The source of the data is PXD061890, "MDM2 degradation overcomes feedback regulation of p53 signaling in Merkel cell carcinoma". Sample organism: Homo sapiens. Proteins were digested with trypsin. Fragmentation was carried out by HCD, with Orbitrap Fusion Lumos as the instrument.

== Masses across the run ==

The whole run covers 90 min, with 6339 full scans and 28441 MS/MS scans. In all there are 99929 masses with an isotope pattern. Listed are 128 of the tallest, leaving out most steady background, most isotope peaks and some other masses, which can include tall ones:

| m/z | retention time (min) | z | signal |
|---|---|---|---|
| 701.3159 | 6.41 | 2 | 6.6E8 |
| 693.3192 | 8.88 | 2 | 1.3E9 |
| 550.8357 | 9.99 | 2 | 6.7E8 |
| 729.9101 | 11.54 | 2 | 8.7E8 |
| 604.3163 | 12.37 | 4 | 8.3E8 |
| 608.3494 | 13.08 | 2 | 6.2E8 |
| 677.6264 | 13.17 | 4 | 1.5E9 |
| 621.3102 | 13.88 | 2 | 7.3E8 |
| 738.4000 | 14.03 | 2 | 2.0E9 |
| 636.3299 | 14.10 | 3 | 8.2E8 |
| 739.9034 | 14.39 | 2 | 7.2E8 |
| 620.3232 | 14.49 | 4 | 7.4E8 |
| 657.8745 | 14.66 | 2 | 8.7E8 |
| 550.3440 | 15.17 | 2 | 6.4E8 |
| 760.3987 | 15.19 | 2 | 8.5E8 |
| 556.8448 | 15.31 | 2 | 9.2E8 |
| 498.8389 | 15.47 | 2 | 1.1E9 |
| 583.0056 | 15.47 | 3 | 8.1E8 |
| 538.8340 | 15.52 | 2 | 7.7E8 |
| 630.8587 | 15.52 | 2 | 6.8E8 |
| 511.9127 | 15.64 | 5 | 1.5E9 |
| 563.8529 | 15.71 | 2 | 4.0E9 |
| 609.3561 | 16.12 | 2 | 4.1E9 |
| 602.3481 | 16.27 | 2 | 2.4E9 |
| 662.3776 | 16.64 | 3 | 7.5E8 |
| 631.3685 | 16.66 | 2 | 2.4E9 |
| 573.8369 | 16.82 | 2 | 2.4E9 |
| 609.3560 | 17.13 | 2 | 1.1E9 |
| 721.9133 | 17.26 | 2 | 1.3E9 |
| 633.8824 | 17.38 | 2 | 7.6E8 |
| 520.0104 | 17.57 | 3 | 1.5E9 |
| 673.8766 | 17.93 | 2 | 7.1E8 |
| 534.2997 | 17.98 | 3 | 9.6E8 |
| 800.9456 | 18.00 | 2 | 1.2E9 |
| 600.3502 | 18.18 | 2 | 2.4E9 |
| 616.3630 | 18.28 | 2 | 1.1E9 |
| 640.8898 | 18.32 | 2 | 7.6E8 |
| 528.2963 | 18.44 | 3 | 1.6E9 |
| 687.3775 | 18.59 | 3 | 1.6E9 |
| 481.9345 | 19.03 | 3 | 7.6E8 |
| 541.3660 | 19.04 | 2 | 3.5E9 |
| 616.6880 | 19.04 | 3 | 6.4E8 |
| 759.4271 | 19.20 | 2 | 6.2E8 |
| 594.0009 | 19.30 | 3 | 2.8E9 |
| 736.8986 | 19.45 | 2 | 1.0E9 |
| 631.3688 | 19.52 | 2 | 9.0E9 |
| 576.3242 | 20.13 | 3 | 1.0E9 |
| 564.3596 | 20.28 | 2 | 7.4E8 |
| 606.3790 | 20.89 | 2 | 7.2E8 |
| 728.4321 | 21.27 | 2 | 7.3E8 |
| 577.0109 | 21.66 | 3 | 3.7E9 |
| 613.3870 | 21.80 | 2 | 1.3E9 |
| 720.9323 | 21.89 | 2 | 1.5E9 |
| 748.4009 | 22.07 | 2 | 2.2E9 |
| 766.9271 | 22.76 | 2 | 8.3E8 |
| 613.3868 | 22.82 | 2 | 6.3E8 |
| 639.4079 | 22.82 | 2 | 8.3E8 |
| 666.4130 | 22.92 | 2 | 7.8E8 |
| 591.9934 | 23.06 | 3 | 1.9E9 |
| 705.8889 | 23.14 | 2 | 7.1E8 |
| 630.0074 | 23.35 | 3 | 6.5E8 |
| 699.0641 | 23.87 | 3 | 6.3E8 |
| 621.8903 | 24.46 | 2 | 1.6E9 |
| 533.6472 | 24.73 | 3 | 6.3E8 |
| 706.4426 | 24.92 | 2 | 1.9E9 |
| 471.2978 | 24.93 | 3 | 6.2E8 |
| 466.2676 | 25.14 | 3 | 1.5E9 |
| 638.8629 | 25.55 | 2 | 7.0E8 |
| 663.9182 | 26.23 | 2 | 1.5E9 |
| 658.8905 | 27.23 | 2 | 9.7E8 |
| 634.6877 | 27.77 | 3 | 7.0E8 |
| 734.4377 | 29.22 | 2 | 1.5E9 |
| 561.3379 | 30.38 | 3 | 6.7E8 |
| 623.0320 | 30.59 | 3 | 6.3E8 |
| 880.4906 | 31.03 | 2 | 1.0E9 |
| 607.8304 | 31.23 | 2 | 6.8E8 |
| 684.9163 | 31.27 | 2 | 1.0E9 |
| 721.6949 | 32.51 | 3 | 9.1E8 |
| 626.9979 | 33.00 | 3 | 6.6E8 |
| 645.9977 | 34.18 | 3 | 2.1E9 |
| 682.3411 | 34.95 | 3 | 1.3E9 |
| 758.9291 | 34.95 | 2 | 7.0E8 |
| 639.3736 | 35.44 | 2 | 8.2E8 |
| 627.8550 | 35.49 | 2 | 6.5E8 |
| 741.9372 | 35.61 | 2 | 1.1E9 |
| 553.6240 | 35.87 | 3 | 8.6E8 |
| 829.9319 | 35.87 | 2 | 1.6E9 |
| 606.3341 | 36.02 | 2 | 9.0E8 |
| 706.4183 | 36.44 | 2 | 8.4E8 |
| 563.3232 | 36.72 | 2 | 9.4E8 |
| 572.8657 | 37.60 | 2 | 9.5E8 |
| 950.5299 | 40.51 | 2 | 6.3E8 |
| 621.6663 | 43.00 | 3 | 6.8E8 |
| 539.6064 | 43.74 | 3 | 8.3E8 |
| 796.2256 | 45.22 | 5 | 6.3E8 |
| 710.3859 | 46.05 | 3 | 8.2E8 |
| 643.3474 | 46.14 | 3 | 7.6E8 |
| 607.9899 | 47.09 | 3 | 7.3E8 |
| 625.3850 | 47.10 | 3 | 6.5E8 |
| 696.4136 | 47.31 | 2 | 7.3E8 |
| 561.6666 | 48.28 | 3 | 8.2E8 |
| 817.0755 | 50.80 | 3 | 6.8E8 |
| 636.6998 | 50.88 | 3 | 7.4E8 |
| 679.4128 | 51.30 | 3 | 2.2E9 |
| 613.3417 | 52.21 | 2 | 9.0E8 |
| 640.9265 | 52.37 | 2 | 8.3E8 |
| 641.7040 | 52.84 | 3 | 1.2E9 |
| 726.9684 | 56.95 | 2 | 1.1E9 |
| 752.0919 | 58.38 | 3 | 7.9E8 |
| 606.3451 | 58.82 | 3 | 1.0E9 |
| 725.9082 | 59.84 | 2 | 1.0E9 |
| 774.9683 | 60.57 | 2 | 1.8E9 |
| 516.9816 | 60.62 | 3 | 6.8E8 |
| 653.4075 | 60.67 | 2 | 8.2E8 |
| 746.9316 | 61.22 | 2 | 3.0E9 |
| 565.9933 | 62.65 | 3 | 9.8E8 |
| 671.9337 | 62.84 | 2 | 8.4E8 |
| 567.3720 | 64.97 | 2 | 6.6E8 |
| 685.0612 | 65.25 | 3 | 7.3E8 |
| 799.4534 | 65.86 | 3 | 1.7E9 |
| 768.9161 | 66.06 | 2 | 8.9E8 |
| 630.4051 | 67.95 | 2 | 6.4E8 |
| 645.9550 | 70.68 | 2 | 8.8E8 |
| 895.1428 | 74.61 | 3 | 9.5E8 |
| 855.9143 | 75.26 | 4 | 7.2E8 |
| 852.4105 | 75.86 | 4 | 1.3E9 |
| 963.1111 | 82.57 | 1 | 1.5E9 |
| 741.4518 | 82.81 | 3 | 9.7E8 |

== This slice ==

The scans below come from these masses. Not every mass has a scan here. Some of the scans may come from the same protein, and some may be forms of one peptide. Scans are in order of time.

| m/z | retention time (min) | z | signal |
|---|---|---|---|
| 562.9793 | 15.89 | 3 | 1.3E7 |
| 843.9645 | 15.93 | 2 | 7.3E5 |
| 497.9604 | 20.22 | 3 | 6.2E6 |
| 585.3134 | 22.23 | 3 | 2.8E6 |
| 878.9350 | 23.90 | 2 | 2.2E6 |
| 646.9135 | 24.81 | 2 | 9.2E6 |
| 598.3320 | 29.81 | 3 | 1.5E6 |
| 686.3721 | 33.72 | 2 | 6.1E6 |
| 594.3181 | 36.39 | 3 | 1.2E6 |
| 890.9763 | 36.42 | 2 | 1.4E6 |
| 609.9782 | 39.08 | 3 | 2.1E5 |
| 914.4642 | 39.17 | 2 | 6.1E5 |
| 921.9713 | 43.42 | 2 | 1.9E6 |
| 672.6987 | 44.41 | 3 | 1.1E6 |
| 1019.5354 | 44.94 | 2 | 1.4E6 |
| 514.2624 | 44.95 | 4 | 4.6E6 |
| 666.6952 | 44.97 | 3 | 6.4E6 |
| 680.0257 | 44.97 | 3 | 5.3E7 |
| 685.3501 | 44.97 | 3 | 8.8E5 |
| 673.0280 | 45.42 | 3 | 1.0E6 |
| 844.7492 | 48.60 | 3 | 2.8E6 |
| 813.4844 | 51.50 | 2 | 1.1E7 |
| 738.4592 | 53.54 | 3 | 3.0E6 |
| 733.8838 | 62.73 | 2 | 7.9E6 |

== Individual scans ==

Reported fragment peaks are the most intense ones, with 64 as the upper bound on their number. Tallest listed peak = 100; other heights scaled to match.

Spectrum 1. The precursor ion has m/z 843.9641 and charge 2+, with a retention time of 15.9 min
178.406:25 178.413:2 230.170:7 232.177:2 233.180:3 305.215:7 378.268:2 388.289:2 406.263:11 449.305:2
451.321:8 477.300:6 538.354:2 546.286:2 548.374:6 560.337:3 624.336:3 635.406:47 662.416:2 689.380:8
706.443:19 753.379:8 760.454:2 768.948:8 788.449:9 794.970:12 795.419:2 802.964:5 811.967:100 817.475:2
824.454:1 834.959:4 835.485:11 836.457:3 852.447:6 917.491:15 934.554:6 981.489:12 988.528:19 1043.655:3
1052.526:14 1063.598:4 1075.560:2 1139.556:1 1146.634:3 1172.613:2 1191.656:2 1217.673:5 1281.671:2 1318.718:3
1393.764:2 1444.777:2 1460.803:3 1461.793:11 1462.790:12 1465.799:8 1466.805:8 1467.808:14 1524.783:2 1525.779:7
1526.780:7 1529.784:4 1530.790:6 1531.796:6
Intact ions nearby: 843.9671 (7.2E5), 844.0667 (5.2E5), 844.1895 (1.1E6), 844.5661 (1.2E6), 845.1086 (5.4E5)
ID: [TMTpro]-TAM[Oxidation]EVEAPSK[TMTpro]
Reliability: high, 99%
Alternative assignments: none close
Explained peaks: tag ion (305.215) | a1 (378.268) | b1 (406.263) | a2 (449.305) | y1 (451.321) | b2 (477.300) | y2 (538.354) | b3-CH4SO (560.337) | b3 (624.336) | y3 (635.406) | b4-CH4SO (689.380) | y4 (706.443) | b4 (753.379) | b5-CH4SO (788.449) | precursor-CH4SO++ (811.967) | y5-H2O (817.475) | a5 (824.454) | precursor-H2O++ (834.959) | y5 (835.485) | b5 (852.447) | b6-CH4SO (917.491) | y6 (934.554) | b6 (981.489) | b7-CH4SO (988.528) | b7 (1052.526) | y7 (1063.598) | y8-CH4SO (1146.634) | b9-CH4SO (1172.613) | y9-CH4SO (1217.673) | y9 (1281.671)

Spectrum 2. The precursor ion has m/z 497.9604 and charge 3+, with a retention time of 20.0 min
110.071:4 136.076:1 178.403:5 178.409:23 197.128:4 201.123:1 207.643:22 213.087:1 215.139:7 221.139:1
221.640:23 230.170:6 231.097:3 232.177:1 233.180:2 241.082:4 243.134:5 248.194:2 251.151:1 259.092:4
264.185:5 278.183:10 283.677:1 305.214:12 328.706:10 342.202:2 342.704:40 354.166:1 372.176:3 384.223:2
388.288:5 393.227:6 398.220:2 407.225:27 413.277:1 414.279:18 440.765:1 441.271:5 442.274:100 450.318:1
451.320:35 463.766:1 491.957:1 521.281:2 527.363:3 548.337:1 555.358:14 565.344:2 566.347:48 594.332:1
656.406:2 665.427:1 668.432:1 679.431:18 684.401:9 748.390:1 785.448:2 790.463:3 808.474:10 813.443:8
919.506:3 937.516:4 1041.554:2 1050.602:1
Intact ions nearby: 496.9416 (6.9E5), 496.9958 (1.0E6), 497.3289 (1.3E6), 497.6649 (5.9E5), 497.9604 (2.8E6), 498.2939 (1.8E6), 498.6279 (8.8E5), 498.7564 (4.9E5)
ID: [TMTpro]-HLEELDK[TMTpro]
Reliability: high, 99%
Alternative assignments: none close
Explained peaks: Imm-H (110.071) | int LE-CO (215.139) | b1++ (221.640) | int EE-CO (231.097) | int EE-H2O (241.082) | int LE (243.134) | int EE (259.092) | b2++ (278.183) | y2++ (283.677) | tag ion (305.214) | b3++ (342.704) | int LEE-H2O (354.166) | int LEE (372.176) | b4-H2O++ (398.220) | b4++ (407.225) | a1 (414.279) | b1 (442.274) | y1 (451.320) | b5++ (463.766) | precursor-H2O+++ (491.957) | b6++ (521.281) | a2 (527.363) | y2-H2O (548.337) | b2 (555.358) | y2 (566.347) | a3 (656.406) | y3 (679.431) | b3 (684.401) | a4 (785.448) | y4-H2O (790.463) | y4 (808.474) | b4 (813.443) | y5-H2O (919.506) | y5 (937.516) | b6 (1041.554) | y6 (1050.602)

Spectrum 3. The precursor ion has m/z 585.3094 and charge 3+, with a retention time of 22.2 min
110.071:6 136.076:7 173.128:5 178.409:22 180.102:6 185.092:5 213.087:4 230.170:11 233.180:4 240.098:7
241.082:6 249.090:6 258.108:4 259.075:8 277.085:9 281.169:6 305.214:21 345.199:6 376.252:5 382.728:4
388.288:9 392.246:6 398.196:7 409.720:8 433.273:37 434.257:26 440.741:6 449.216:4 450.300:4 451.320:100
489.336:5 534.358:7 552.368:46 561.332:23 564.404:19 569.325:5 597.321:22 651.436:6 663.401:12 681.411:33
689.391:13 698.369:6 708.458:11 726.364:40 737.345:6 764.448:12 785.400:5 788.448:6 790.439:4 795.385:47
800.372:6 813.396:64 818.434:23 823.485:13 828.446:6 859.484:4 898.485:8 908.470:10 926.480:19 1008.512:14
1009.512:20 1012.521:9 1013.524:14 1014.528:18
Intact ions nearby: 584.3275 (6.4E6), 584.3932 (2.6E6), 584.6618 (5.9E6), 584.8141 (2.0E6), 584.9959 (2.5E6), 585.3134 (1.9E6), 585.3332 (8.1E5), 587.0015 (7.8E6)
ID: [TMTpro]-EYESLM[Oxidation]ETK[TMTpro]
Reliability: high, 99%
Alternative assignments: none close
Explained peaks: Imm-Y (136.076) | int M[Oxidation]E-CO (249.090) | int M[Oxidation]E-H2O (259.075) | int M[Oxidation]E (277.085) | tag ion (305.214) | b1 (434.257) | y1 (451.320) | y2-H2O (534.358) | y2 (552.368) | a2 (569.325) | b2 (597.321) | y3-H2O (663.401) | y3 (681.411) | a3 (698.369) | b3 (726.364) | y4-CH4SO (764.448) | a4 (785.400) | b4-H2O (795.385) | b4 (813.396) | y4 (828.446) | a5 (898.485) | b5-H2O (908.470) | b5 (926.480) | b6-CH4SO (1009.512)

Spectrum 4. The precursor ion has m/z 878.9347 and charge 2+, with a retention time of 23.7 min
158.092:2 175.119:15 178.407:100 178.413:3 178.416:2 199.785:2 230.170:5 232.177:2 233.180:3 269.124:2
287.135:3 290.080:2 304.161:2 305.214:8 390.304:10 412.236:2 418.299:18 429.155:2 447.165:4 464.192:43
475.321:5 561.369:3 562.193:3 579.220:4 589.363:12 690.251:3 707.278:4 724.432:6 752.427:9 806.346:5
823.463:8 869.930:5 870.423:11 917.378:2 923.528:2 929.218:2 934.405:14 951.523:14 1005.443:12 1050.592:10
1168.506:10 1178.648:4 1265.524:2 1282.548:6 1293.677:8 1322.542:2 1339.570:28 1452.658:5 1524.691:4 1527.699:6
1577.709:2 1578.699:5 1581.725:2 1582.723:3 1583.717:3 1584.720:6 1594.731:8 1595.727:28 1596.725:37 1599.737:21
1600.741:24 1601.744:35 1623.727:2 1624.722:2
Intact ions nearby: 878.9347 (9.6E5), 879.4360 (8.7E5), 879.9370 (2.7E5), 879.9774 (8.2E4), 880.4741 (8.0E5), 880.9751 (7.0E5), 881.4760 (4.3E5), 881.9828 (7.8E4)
ID: [TMTpro]-LGNYAGAVQDC[Carbamidomethyl]ER
Reliability: high, 99%
Alternative assignments: none close
Explained peaks: y1-NH3 (158.092) | y1 (175.119) | y2-NH3 (287.135) | int C[Carbamidomethyl]E (290.080) | y2 (304.161) | tag ion (305.214) | a1 (390.304) | b1 (418.299) | y3-NH3 (447.165) | y3 (464.192) | b2 (475.321) | a3 (561.369) | y4-NH3 (562.193) | y4 (579.220) | b3 (589.363) | y5-NH3 (690.251) | y5 (707.278) | a4 (724.432) | b4 (752.427) | y6 (806.346) | b5 (823.463) | precursor-H2O++ (869.930) | precursor-NH3++ (870.423) | y8-NH3 (917.378) | a7 (923.528) | y8 (934.405) | b7 (951.523) | y9 (1005.443) | b8 (1050.592) | y10 (1168.506) | b9 (1178.648) | y11-NH3 (1265.524) | y11 (1282.548) | b10 (1293.677) | y12-NH3 (1322.542) | y12 (1339.570)

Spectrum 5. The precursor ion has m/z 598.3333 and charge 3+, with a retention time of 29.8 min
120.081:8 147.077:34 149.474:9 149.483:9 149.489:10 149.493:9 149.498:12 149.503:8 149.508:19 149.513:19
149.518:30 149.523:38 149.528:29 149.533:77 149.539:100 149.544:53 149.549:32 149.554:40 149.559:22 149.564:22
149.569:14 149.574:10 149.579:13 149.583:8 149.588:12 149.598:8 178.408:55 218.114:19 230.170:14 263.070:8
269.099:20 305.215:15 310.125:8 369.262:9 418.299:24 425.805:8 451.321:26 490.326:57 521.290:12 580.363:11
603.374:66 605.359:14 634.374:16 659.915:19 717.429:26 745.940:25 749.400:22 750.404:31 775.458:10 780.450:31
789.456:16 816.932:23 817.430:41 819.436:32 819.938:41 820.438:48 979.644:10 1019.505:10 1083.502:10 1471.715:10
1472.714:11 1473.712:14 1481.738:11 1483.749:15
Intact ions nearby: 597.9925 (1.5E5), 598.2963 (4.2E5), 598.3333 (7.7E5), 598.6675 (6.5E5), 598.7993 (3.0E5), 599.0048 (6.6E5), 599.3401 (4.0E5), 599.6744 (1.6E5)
ID: unidentified

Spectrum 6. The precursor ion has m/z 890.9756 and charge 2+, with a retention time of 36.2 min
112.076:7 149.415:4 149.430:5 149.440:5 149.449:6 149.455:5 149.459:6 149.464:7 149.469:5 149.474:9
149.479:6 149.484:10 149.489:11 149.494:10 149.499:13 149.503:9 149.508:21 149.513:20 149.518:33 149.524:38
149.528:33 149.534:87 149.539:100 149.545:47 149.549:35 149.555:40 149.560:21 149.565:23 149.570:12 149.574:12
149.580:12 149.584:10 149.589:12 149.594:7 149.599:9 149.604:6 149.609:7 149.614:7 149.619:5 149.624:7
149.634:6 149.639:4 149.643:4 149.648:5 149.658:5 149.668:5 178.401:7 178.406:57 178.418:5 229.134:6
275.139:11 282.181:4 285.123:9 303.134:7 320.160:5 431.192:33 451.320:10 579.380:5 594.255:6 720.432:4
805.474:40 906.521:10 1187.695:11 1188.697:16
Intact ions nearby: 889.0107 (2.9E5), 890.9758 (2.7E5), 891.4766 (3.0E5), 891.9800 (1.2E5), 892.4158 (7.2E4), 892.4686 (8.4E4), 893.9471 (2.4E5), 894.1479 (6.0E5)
ID: [Acetyl]-PYQYPALTPEQK[TMTpro]
Reliability: fairly high, 90%
Alternative assignments: none close
Explained peaks: a1 (112.076) | a2 (275.139) | b2-H2O (285.123) | b2 (303.134) | b3 (431.192) | y1 (451.320) | y2 (579.380) | b4 (594.255) | y4 (805.474) | y5 (906.521) | y8 (1187.695)

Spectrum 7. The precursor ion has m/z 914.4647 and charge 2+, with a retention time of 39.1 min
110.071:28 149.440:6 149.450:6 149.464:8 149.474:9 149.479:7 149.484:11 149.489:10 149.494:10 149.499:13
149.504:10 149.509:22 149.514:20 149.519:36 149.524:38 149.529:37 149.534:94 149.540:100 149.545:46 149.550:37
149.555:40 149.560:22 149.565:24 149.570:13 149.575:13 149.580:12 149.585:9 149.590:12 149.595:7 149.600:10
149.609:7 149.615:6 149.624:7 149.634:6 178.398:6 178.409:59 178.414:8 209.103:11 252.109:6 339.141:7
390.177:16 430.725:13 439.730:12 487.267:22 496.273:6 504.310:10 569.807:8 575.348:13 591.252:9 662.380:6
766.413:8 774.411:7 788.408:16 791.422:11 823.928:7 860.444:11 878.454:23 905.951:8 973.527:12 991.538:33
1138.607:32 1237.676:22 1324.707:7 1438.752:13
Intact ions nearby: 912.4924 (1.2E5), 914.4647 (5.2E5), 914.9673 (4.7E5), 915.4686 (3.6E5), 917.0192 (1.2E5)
ID: [TMTpro]-GAAASESLFVSNHAY
Reliability: high, 99%
Alternative assignments: none close
Explained peaks: Imm-H (110.071) | int SNH (339.141) | y3 (390.177) | b3 (504.310) | b4 (575.348) | y5 (591.252) | b5 (662.380) | b13++ (788.408) | b6 (791.422) | b14++ (823.928) | b7-H2O (860.444) | b7 (878.454) | precursor-NH3++ (905.951) | b8-H2O (973.527) | b8 (991.538) | b9 (1138.607) | b10 (1237.676) | b11 (1324.707) | b12 (1438.752)

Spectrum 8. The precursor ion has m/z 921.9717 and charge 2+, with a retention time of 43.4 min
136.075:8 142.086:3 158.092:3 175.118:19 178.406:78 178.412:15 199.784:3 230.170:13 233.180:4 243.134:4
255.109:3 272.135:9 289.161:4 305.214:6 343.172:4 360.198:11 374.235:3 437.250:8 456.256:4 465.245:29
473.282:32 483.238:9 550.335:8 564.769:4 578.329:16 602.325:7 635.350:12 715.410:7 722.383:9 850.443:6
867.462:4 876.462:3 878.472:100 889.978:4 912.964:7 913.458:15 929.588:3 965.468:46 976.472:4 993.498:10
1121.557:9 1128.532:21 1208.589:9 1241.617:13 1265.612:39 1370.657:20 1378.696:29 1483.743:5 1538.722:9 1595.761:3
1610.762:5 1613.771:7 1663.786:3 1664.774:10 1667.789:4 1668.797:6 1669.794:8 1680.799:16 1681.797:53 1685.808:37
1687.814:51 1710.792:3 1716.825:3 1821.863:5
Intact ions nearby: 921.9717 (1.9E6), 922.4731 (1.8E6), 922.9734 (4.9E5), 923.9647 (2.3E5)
ID: [TMTpro]-C[Carbamidomethyl]LGSQDYLELANR
Reliability: high, 99%
Alternative assignments: none close
Explained peaks: Imm-Y (136.075) | y1-NH3 (158.092) | y1 (175.118) | int LE (243.134) | y2-NH3 (272.135) | y2 (289.161) | tag ion (305.214) | y3-NH3 (343.172) | y3 (360.198) | a1 (437.250) | y4-NH3 (456.256) | b1 (465.245) | y4 (473.282) | a2 (550.335) | b2 (578.329) | y5 (602.325) | b3 (635.350) | y6 (715.410) | b4 (722.383) | b5 (850.443) | y7 (878.472) | precursor-H2O++ (912.964) | precursor-NH3++ (913.458) | b6 (965.468) | y8-NH3 (976.472) | y8 (993.498) | y9 (1121.557) | b7 (1128.532) | y10 (1208.589) | b8 (1241.617) | y11 (1265.612) | b9 (1370.657) | y12 (1378.696) | b10 (1483.743)

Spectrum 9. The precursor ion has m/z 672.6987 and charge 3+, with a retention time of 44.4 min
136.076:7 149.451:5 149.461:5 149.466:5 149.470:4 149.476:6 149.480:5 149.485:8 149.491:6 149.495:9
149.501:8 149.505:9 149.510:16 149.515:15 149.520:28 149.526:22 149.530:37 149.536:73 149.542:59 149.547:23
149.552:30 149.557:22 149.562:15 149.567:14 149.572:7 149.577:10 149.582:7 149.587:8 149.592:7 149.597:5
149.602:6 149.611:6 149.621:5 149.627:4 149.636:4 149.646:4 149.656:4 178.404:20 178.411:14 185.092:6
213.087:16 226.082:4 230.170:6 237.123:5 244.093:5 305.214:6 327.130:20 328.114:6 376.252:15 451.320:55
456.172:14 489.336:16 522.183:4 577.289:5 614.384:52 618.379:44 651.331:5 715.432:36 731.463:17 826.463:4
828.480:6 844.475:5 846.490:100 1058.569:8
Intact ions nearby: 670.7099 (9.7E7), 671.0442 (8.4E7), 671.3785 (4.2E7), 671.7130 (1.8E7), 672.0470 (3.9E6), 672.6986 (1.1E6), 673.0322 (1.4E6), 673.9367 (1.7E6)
ID: [TMTpro]-ALELDPDNETYK[TMTpro]
Reliability: high, 99%
Alternative assignments: none close
Explained peaks: Imm-Y (136.076) | tag ion (305.214) | int PDN (327.130) | int DPD (328.114) | b1 (376.252) | y1 (451.320) | int PDNE (456.172) | b2 (489.336) | y7-NH3++ (577.289) | y2 (614.384) | b3 (618.379) | y3 (715.432) | b4 (731.463) | y4-H2O (826.463) | b5-H2O (828.480) | y4 (844.475) | b5 (846.490) | b7 (1058.569)

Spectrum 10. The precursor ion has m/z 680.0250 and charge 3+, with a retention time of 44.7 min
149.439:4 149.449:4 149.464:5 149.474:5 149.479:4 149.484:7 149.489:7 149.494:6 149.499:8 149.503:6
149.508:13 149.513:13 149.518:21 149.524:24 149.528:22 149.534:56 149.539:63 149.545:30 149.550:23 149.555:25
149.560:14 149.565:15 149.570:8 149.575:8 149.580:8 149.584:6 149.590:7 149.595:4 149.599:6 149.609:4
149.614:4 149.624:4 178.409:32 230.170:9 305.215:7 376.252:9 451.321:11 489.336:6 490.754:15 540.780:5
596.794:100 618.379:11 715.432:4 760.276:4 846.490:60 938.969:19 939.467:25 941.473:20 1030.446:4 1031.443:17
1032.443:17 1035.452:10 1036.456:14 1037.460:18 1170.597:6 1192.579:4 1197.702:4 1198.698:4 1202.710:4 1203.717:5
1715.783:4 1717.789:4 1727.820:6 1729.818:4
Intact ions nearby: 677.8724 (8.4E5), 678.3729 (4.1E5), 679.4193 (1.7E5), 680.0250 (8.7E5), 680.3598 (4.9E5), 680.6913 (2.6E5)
Relative to scan 9, the neutral mass is about 21.98 Da heavier. Shared peaks include that scan's b1, b2, b3, b5, y1 and y3.
ID: [TMTpro]-ALELDPDNETYK[TMTpro] with a sodium ion in place of a proton (+21.982 Da) (unlocalised)
Reliability: fairly high, 90%
Alternative assignments: none close
Explained peaks: tag ion (305.215) | b1 (376.252) | y1 (451.321) | b2 (489.336) | y5++ (490.754) | y7++ (596.794) | b3 (618.379) | y3 (715.432) | b5 (846.490) | y7 (1192.579)

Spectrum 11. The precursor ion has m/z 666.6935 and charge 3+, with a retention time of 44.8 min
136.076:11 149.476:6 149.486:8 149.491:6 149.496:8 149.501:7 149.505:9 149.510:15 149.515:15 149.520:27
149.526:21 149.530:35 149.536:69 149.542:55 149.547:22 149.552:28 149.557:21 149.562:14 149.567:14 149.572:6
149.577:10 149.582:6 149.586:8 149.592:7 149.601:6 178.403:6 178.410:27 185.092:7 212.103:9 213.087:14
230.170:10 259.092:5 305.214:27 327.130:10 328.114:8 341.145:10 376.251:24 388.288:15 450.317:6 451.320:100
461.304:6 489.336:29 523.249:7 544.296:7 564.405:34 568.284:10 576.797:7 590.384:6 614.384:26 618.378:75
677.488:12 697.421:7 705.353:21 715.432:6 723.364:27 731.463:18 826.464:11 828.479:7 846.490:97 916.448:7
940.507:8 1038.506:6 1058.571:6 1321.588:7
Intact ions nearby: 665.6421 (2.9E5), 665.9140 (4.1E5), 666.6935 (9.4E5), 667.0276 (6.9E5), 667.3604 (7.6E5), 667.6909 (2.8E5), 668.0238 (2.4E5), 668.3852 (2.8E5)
Against scan 9, the neutral mass is about 18.02 Da lighter. Recurring here: scan 9's b2, b3, b4, b5, b7, y1, y2 and y3. Moved by the same mass: that scan's y4 to 826.464.
ID: [TMTpro]-ALELDPDNE[Dehydrated]TYK[TMTpro]
Reliability: low, 60%
Alternative assignments: [TMTpro]-ALELDPDNET[Dehydrated]YK[TMTpro] [very low, 25%]
Explained peaks for the leading candidate: Imm-Y (136.076) | tag ion (305.214) | int PDN (327.130) | int DPD (328.114) | b1 (376.251) | y1 (451.320) | b2 (489.336) | y7-NH3++ (568.284) | y7++ (576.797) | a3 (590.384) | y2 (614.384) | b3 (618.378) | y3-H2O (697.421) | y3 (715.432) | b4 (731.463) | y4 (826.464) | b5-H2O (828.479) | b5 (846.490) | y5 (940.507) | y6-NH3 (1038.506) | b7 (1058.571)

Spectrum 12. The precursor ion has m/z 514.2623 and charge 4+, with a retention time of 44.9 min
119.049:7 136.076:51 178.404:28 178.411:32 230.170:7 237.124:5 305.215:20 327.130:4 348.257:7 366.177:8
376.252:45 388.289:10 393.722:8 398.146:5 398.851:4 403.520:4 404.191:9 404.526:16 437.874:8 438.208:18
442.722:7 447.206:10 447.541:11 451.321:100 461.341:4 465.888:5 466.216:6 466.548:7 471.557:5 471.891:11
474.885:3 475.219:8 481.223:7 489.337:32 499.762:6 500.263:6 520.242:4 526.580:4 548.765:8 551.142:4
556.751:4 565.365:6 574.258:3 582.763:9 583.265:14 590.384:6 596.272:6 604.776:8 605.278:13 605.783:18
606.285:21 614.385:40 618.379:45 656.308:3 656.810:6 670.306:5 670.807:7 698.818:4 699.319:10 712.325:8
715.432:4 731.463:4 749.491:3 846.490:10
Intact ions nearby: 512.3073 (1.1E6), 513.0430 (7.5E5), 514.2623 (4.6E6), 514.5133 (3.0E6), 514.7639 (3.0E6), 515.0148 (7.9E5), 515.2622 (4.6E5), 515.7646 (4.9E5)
Relative to scan 9, the neutral mass is about 37.95 Da heavier. The peaks in common include that scan's b1, b2, b3, b4, b5, y1, y2 and y3.
ID: [TMTpro]-ALELDPDNETYK[TMTpro], carrying a calcium ion in place of two protons (+37.947 Da) at an undetermined site
Reliability: fairly high, 90%
Alternative assignments: none close
Explained peaks: Imm-Y (136.076) | tag ion (305.215) | a1 (348.257) | b1 (376.252) | y1 (451.321) | a2 (461.341) | b2 (489.337) | a3 (590.384) | y7++ (604.776) | y2 (614.385) | b3 (618.379) | y3 (715.432) | b4 (731.463) | b5 (846.490)

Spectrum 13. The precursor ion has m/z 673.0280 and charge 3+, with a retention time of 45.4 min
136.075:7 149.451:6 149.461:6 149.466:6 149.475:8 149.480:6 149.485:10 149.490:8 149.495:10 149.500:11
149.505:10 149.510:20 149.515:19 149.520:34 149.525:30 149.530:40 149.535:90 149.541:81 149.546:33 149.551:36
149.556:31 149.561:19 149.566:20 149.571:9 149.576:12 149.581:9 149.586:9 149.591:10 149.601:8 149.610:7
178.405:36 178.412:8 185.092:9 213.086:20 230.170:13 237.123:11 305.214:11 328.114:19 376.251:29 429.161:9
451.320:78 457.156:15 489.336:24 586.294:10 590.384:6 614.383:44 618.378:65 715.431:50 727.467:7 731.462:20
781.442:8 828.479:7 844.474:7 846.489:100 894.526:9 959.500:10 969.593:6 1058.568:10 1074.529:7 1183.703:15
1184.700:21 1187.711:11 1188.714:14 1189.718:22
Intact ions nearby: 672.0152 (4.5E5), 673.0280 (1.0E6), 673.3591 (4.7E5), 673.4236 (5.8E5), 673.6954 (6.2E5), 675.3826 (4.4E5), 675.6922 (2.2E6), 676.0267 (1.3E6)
Relative to scan 9, the neutral mass is about 0.99 Da heavier. Shared peaks include that scan's b3, b4, b5, b7, y1, y2, y3 and y4.
ID: [TMTpro]-ALELDPDN[Deamidated]ETYK[TMTpro]
Reliability: high, 99%
Alternative assignments: none close
Explained peaks: Imm-Y (136.075) | tag ion (305.214) | int DPD (328.114) | b1 (376.251) | y1 (451.320) | int PDN[Deamidated]E (457.156) | b2 (489.336) | y7++ (586.294) | a3 (590.384) | y2 (614.383) | b3 (618.378) | y3 (715.431) | b4 (731.462) | b5-H2O (828.479) | y4 (844.474) | b5 (846.489) | y5 (959.500) | b7 (1058.568) | y6 (1074.529)

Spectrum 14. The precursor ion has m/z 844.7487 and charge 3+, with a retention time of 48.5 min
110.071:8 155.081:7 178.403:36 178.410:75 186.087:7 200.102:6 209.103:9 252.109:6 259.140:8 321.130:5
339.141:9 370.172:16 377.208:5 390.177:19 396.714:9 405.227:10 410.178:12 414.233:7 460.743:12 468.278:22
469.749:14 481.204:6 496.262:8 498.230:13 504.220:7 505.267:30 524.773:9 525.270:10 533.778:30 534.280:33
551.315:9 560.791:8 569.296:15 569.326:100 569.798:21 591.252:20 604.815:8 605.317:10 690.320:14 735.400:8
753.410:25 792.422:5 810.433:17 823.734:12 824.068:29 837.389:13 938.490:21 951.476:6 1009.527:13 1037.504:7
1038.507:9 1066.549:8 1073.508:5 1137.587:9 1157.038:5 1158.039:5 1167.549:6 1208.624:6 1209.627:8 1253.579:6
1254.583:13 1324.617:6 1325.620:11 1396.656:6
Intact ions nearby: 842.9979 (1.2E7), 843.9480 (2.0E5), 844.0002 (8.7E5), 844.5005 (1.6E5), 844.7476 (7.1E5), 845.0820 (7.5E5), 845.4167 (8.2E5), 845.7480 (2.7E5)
Against scan 7, this peptide measures about 704.31 Da heavier. The peaks in common include scan 7's y3 and y5. Moved by the same mass: scan 7's b3 to 1208.624 (b10 here).
ID: [TMTpro]-YTPSGQAGAAASESLFVSNHAY
Reliability: high, 99%
Alternative assignments: none close
Explained peaks: Imm-H (110.071) | int AGA (200.102) | int SNH-H2O (321.130) | int SNH (339.141) | int PSGQ (370.172) | y3 (390.177) | int SNHA (410.178) | b1 (468.278) | int PSGQAG (498.230) | y4 (504.220) | b2-H2O (551.315) | b2 (569.326) | y5 (591.252) | y6 (690.320) | b4-H2O (735.400) | b4 (753.410) | b5-H2O (792.422) | b5 (810.433) | y7 (837.389) | b6 (938.490) | b7 (1009.527) | y9 (1037.504) | y9 M+1 (1038.507) | b8 (1066.549) | b9 (1137.587) | b10 (1208.624) | b10 M+1 (1209.627) | y11 (1253.579) | y12 (1324.617)

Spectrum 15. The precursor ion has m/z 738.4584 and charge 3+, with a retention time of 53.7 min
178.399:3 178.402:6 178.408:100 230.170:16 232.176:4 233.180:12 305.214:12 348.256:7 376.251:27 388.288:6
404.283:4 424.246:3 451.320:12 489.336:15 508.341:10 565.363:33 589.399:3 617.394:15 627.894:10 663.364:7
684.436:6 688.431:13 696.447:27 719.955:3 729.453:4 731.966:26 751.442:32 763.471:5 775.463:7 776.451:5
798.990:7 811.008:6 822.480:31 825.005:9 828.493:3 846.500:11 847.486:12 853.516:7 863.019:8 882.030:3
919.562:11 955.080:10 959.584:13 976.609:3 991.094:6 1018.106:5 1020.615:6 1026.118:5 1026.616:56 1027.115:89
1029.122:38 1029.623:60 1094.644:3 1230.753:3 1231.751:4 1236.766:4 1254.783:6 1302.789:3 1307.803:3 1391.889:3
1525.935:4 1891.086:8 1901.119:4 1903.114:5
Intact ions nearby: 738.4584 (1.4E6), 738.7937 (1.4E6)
ID: [TMTpro]-ALQASALK[TMTpro]AWGGK[TMTpro]
Reliability: high, 99%
Alternative assignments: none close
Explained peaks: tag ion (305.214) | a1 (348.256) | b1 (376.251) | y1 (451.320) | b2 (489.336) | y2 (508.341) | y3 (565.363) | a3 (589.399) | b3 (617.394) | y6++ (627.894) | y7++ (684.436) | b4 (688.431) | b8++ (696.447) | y8++ (719.955) | b9++ (731.966) | y4 (751.442) | y9++ (763.471) | b5 (775.463) | y10++ (798.990) | y5 (822.480) | b10++ (825.005) | b6-H2O (828.493) | b6 (846.500) | b11++ (853.516) | y11++ (863.019) | b12++ (882.030) | y12++ (919.562) | b7 (959.584) | y6 (1254.783) | b8 (1391.889) | y9 (1525.935)

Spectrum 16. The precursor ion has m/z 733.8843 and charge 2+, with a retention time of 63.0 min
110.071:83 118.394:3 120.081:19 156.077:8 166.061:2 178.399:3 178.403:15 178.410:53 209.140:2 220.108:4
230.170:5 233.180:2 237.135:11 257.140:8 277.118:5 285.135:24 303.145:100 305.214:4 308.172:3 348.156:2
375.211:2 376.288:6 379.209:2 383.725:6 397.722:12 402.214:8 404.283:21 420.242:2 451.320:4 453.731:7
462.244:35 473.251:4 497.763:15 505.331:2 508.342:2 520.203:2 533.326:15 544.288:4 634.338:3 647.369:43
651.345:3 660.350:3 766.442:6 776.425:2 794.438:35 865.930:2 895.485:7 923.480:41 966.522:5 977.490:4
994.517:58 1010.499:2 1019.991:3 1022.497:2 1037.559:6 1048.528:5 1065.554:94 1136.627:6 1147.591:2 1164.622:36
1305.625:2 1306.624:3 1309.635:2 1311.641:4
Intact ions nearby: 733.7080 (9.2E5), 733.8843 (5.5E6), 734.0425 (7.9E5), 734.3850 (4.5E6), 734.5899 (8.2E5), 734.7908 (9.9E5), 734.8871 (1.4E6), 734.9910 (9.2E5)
ID: [TMTpro]-VENFEAAVHF
Reliability: high, 99%
Alternative assignments: none close
Explained peaks: Imm-H (110.071) | Imm-F (120.081) | int VH-CO (209.140) | int VH (237.135) | int FE (277.118) | y2-H2O (285.135) | y2 (303.145) | tag ion (305.214) | int AVH (308.172) | int FEA (348.156) | a1 (376.288) | int AAVH (379.209) | y3 (402.214) | b1 (404.283) | y4 (473.251) | a2 (505.331) | int ENFE (520.203) | b2 (533.326) | y5 (544.288) | b3 (647.369) | b9++ (651.345) | a4 (766.442) | b4-H2O (776.425) | b4 (794.438) | a5 (895.485) | b5 (923.480) | a6 (966.522) | b6-NH3 (977.490) | b6 (994.517) | a7 (1037.559) | b7-NH3 (1048.528) | b7 (1065.554) | a8 (1136.627) | b8-NH3 (1147.591) | b8 (1164.622)

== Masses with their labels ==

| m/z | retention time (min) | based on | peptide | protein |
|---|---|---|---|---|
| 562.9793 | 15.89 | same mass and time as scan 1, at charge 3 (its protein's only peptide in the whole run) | [TMTpro]-TAM[Oxidation]EVEAPSK[TMTpro] | C11orf98 (rests on one peptide) |
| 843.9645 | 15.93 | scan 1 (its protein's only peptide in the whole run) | [TMTpro]-TAM[Oxidation]EVEAPSK[TMTpro] | C11orf98 (rests on one peptide) |
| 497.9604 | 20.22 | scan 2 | [TMTpro]-HLEELDK[TMTpro] | NCOR2 |
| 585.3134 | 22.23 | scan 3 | [TMTpro]-EYESLM[Oxidation]ETK[TMTpro] | SCAPER |
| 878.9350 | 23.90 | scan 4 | [TMTpro]-LGNYAGAVQDC[Carbamidomethyl]ER | SGTA |
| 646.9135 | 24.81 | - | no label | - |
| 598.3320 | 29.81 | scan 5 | no label | - |
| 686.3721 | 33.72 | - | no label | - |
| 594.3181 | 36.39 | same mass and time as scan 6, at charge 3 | [Acetyl]-PYQYPALTPEQK[TMTpro] | ALDOA |
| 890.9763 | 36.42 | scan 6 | [Acetyl]-PYQYPALTPEQK[TMTpro] | ALDOA |
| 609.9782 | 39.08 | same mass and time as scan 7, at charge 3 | [TMTpro]-GAAASESLFVSNHAY | ALDOA |
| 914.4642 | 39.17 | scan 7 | [TMTpro]-GAAASESLFVSNHAY | ALDOA |
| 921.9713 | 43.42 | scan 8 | [TMTpro]-C[Carbamidomethyl]LGSQDYLELANR | SCAPER |
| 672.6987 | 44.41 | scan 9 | [TMTpro]-ALELDPDNETYK[TMTpro] | SGTA |
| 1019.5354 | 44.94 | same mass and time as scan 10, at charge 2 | [TMTpro]-ALELDPDNETYK[TMTpro] + a sodium ion in place of a proton (+21.982 Da) (site open) | SGTA |
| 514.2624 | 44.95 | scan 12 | [TMTpro]-ALELDPDNETYK[TMTpro] + a calcium ion in place of two protons (+37.947 Da) (site open) | SGTA |
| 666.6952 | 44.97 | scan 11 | [TMTpro]-ALELDPDNE[Dehydrated]TYK[TMTpro] (site uncertain) | SGTA |
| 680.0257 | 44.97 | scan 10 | [TMTpro]-ALELDPDNETYK[TMTpro] + a sodium ion in place of a proton (+21.982 Da) (site open) | SGTA |
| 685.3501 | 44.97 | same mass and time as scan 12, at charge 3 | [TMTpro]-ALELDPDNETYK[TMTpro] + a calcium ion in place of two protons (+37.947 Da) (site open) | SGTA |
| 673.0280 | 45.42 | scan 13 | [TMTpro]-ALELDPDN[Deamidated]ETYK[TMTpro] | SGTA |
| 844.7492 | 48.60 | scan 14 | [TMTpro]-YTPSGQAGAAASESLFVSNHAY | ALDOA |
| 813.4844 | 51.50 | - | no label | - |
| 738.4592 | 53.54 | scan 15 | [TMTpro]-ALQASALK[TMTpro]AWGGK[TMTpro] | ALDOA |
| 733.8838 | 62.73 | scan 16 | [TMTpro]-VENFEAAVHF | SGTA |

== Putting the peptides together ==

- Scans 3 and 8: 2 peptides of S phase cyclin A-associated protein in the endoplasmic reticulum (SCAPER, Q9BY12). These scans cover residues 885-893 and 1369-1381 of its 1400 residues.
- Scans 4, 9, 10, 11, 12, 13 and 16: 3 peptides of Small glutamine-rich tetratricopeptide repeat-containing protein alpha (SGTA, O43765). These scans cover residues 104-113, 138-150 and 185-196 of its 313 residues.
- Scans 6, 7, 14 and 15: 4 peptides of Fructose-bisphosphate aldolase A (ALDOA, P04075). These scans cover residues 2-13, 305-317 and 343-364 of its 364 residues.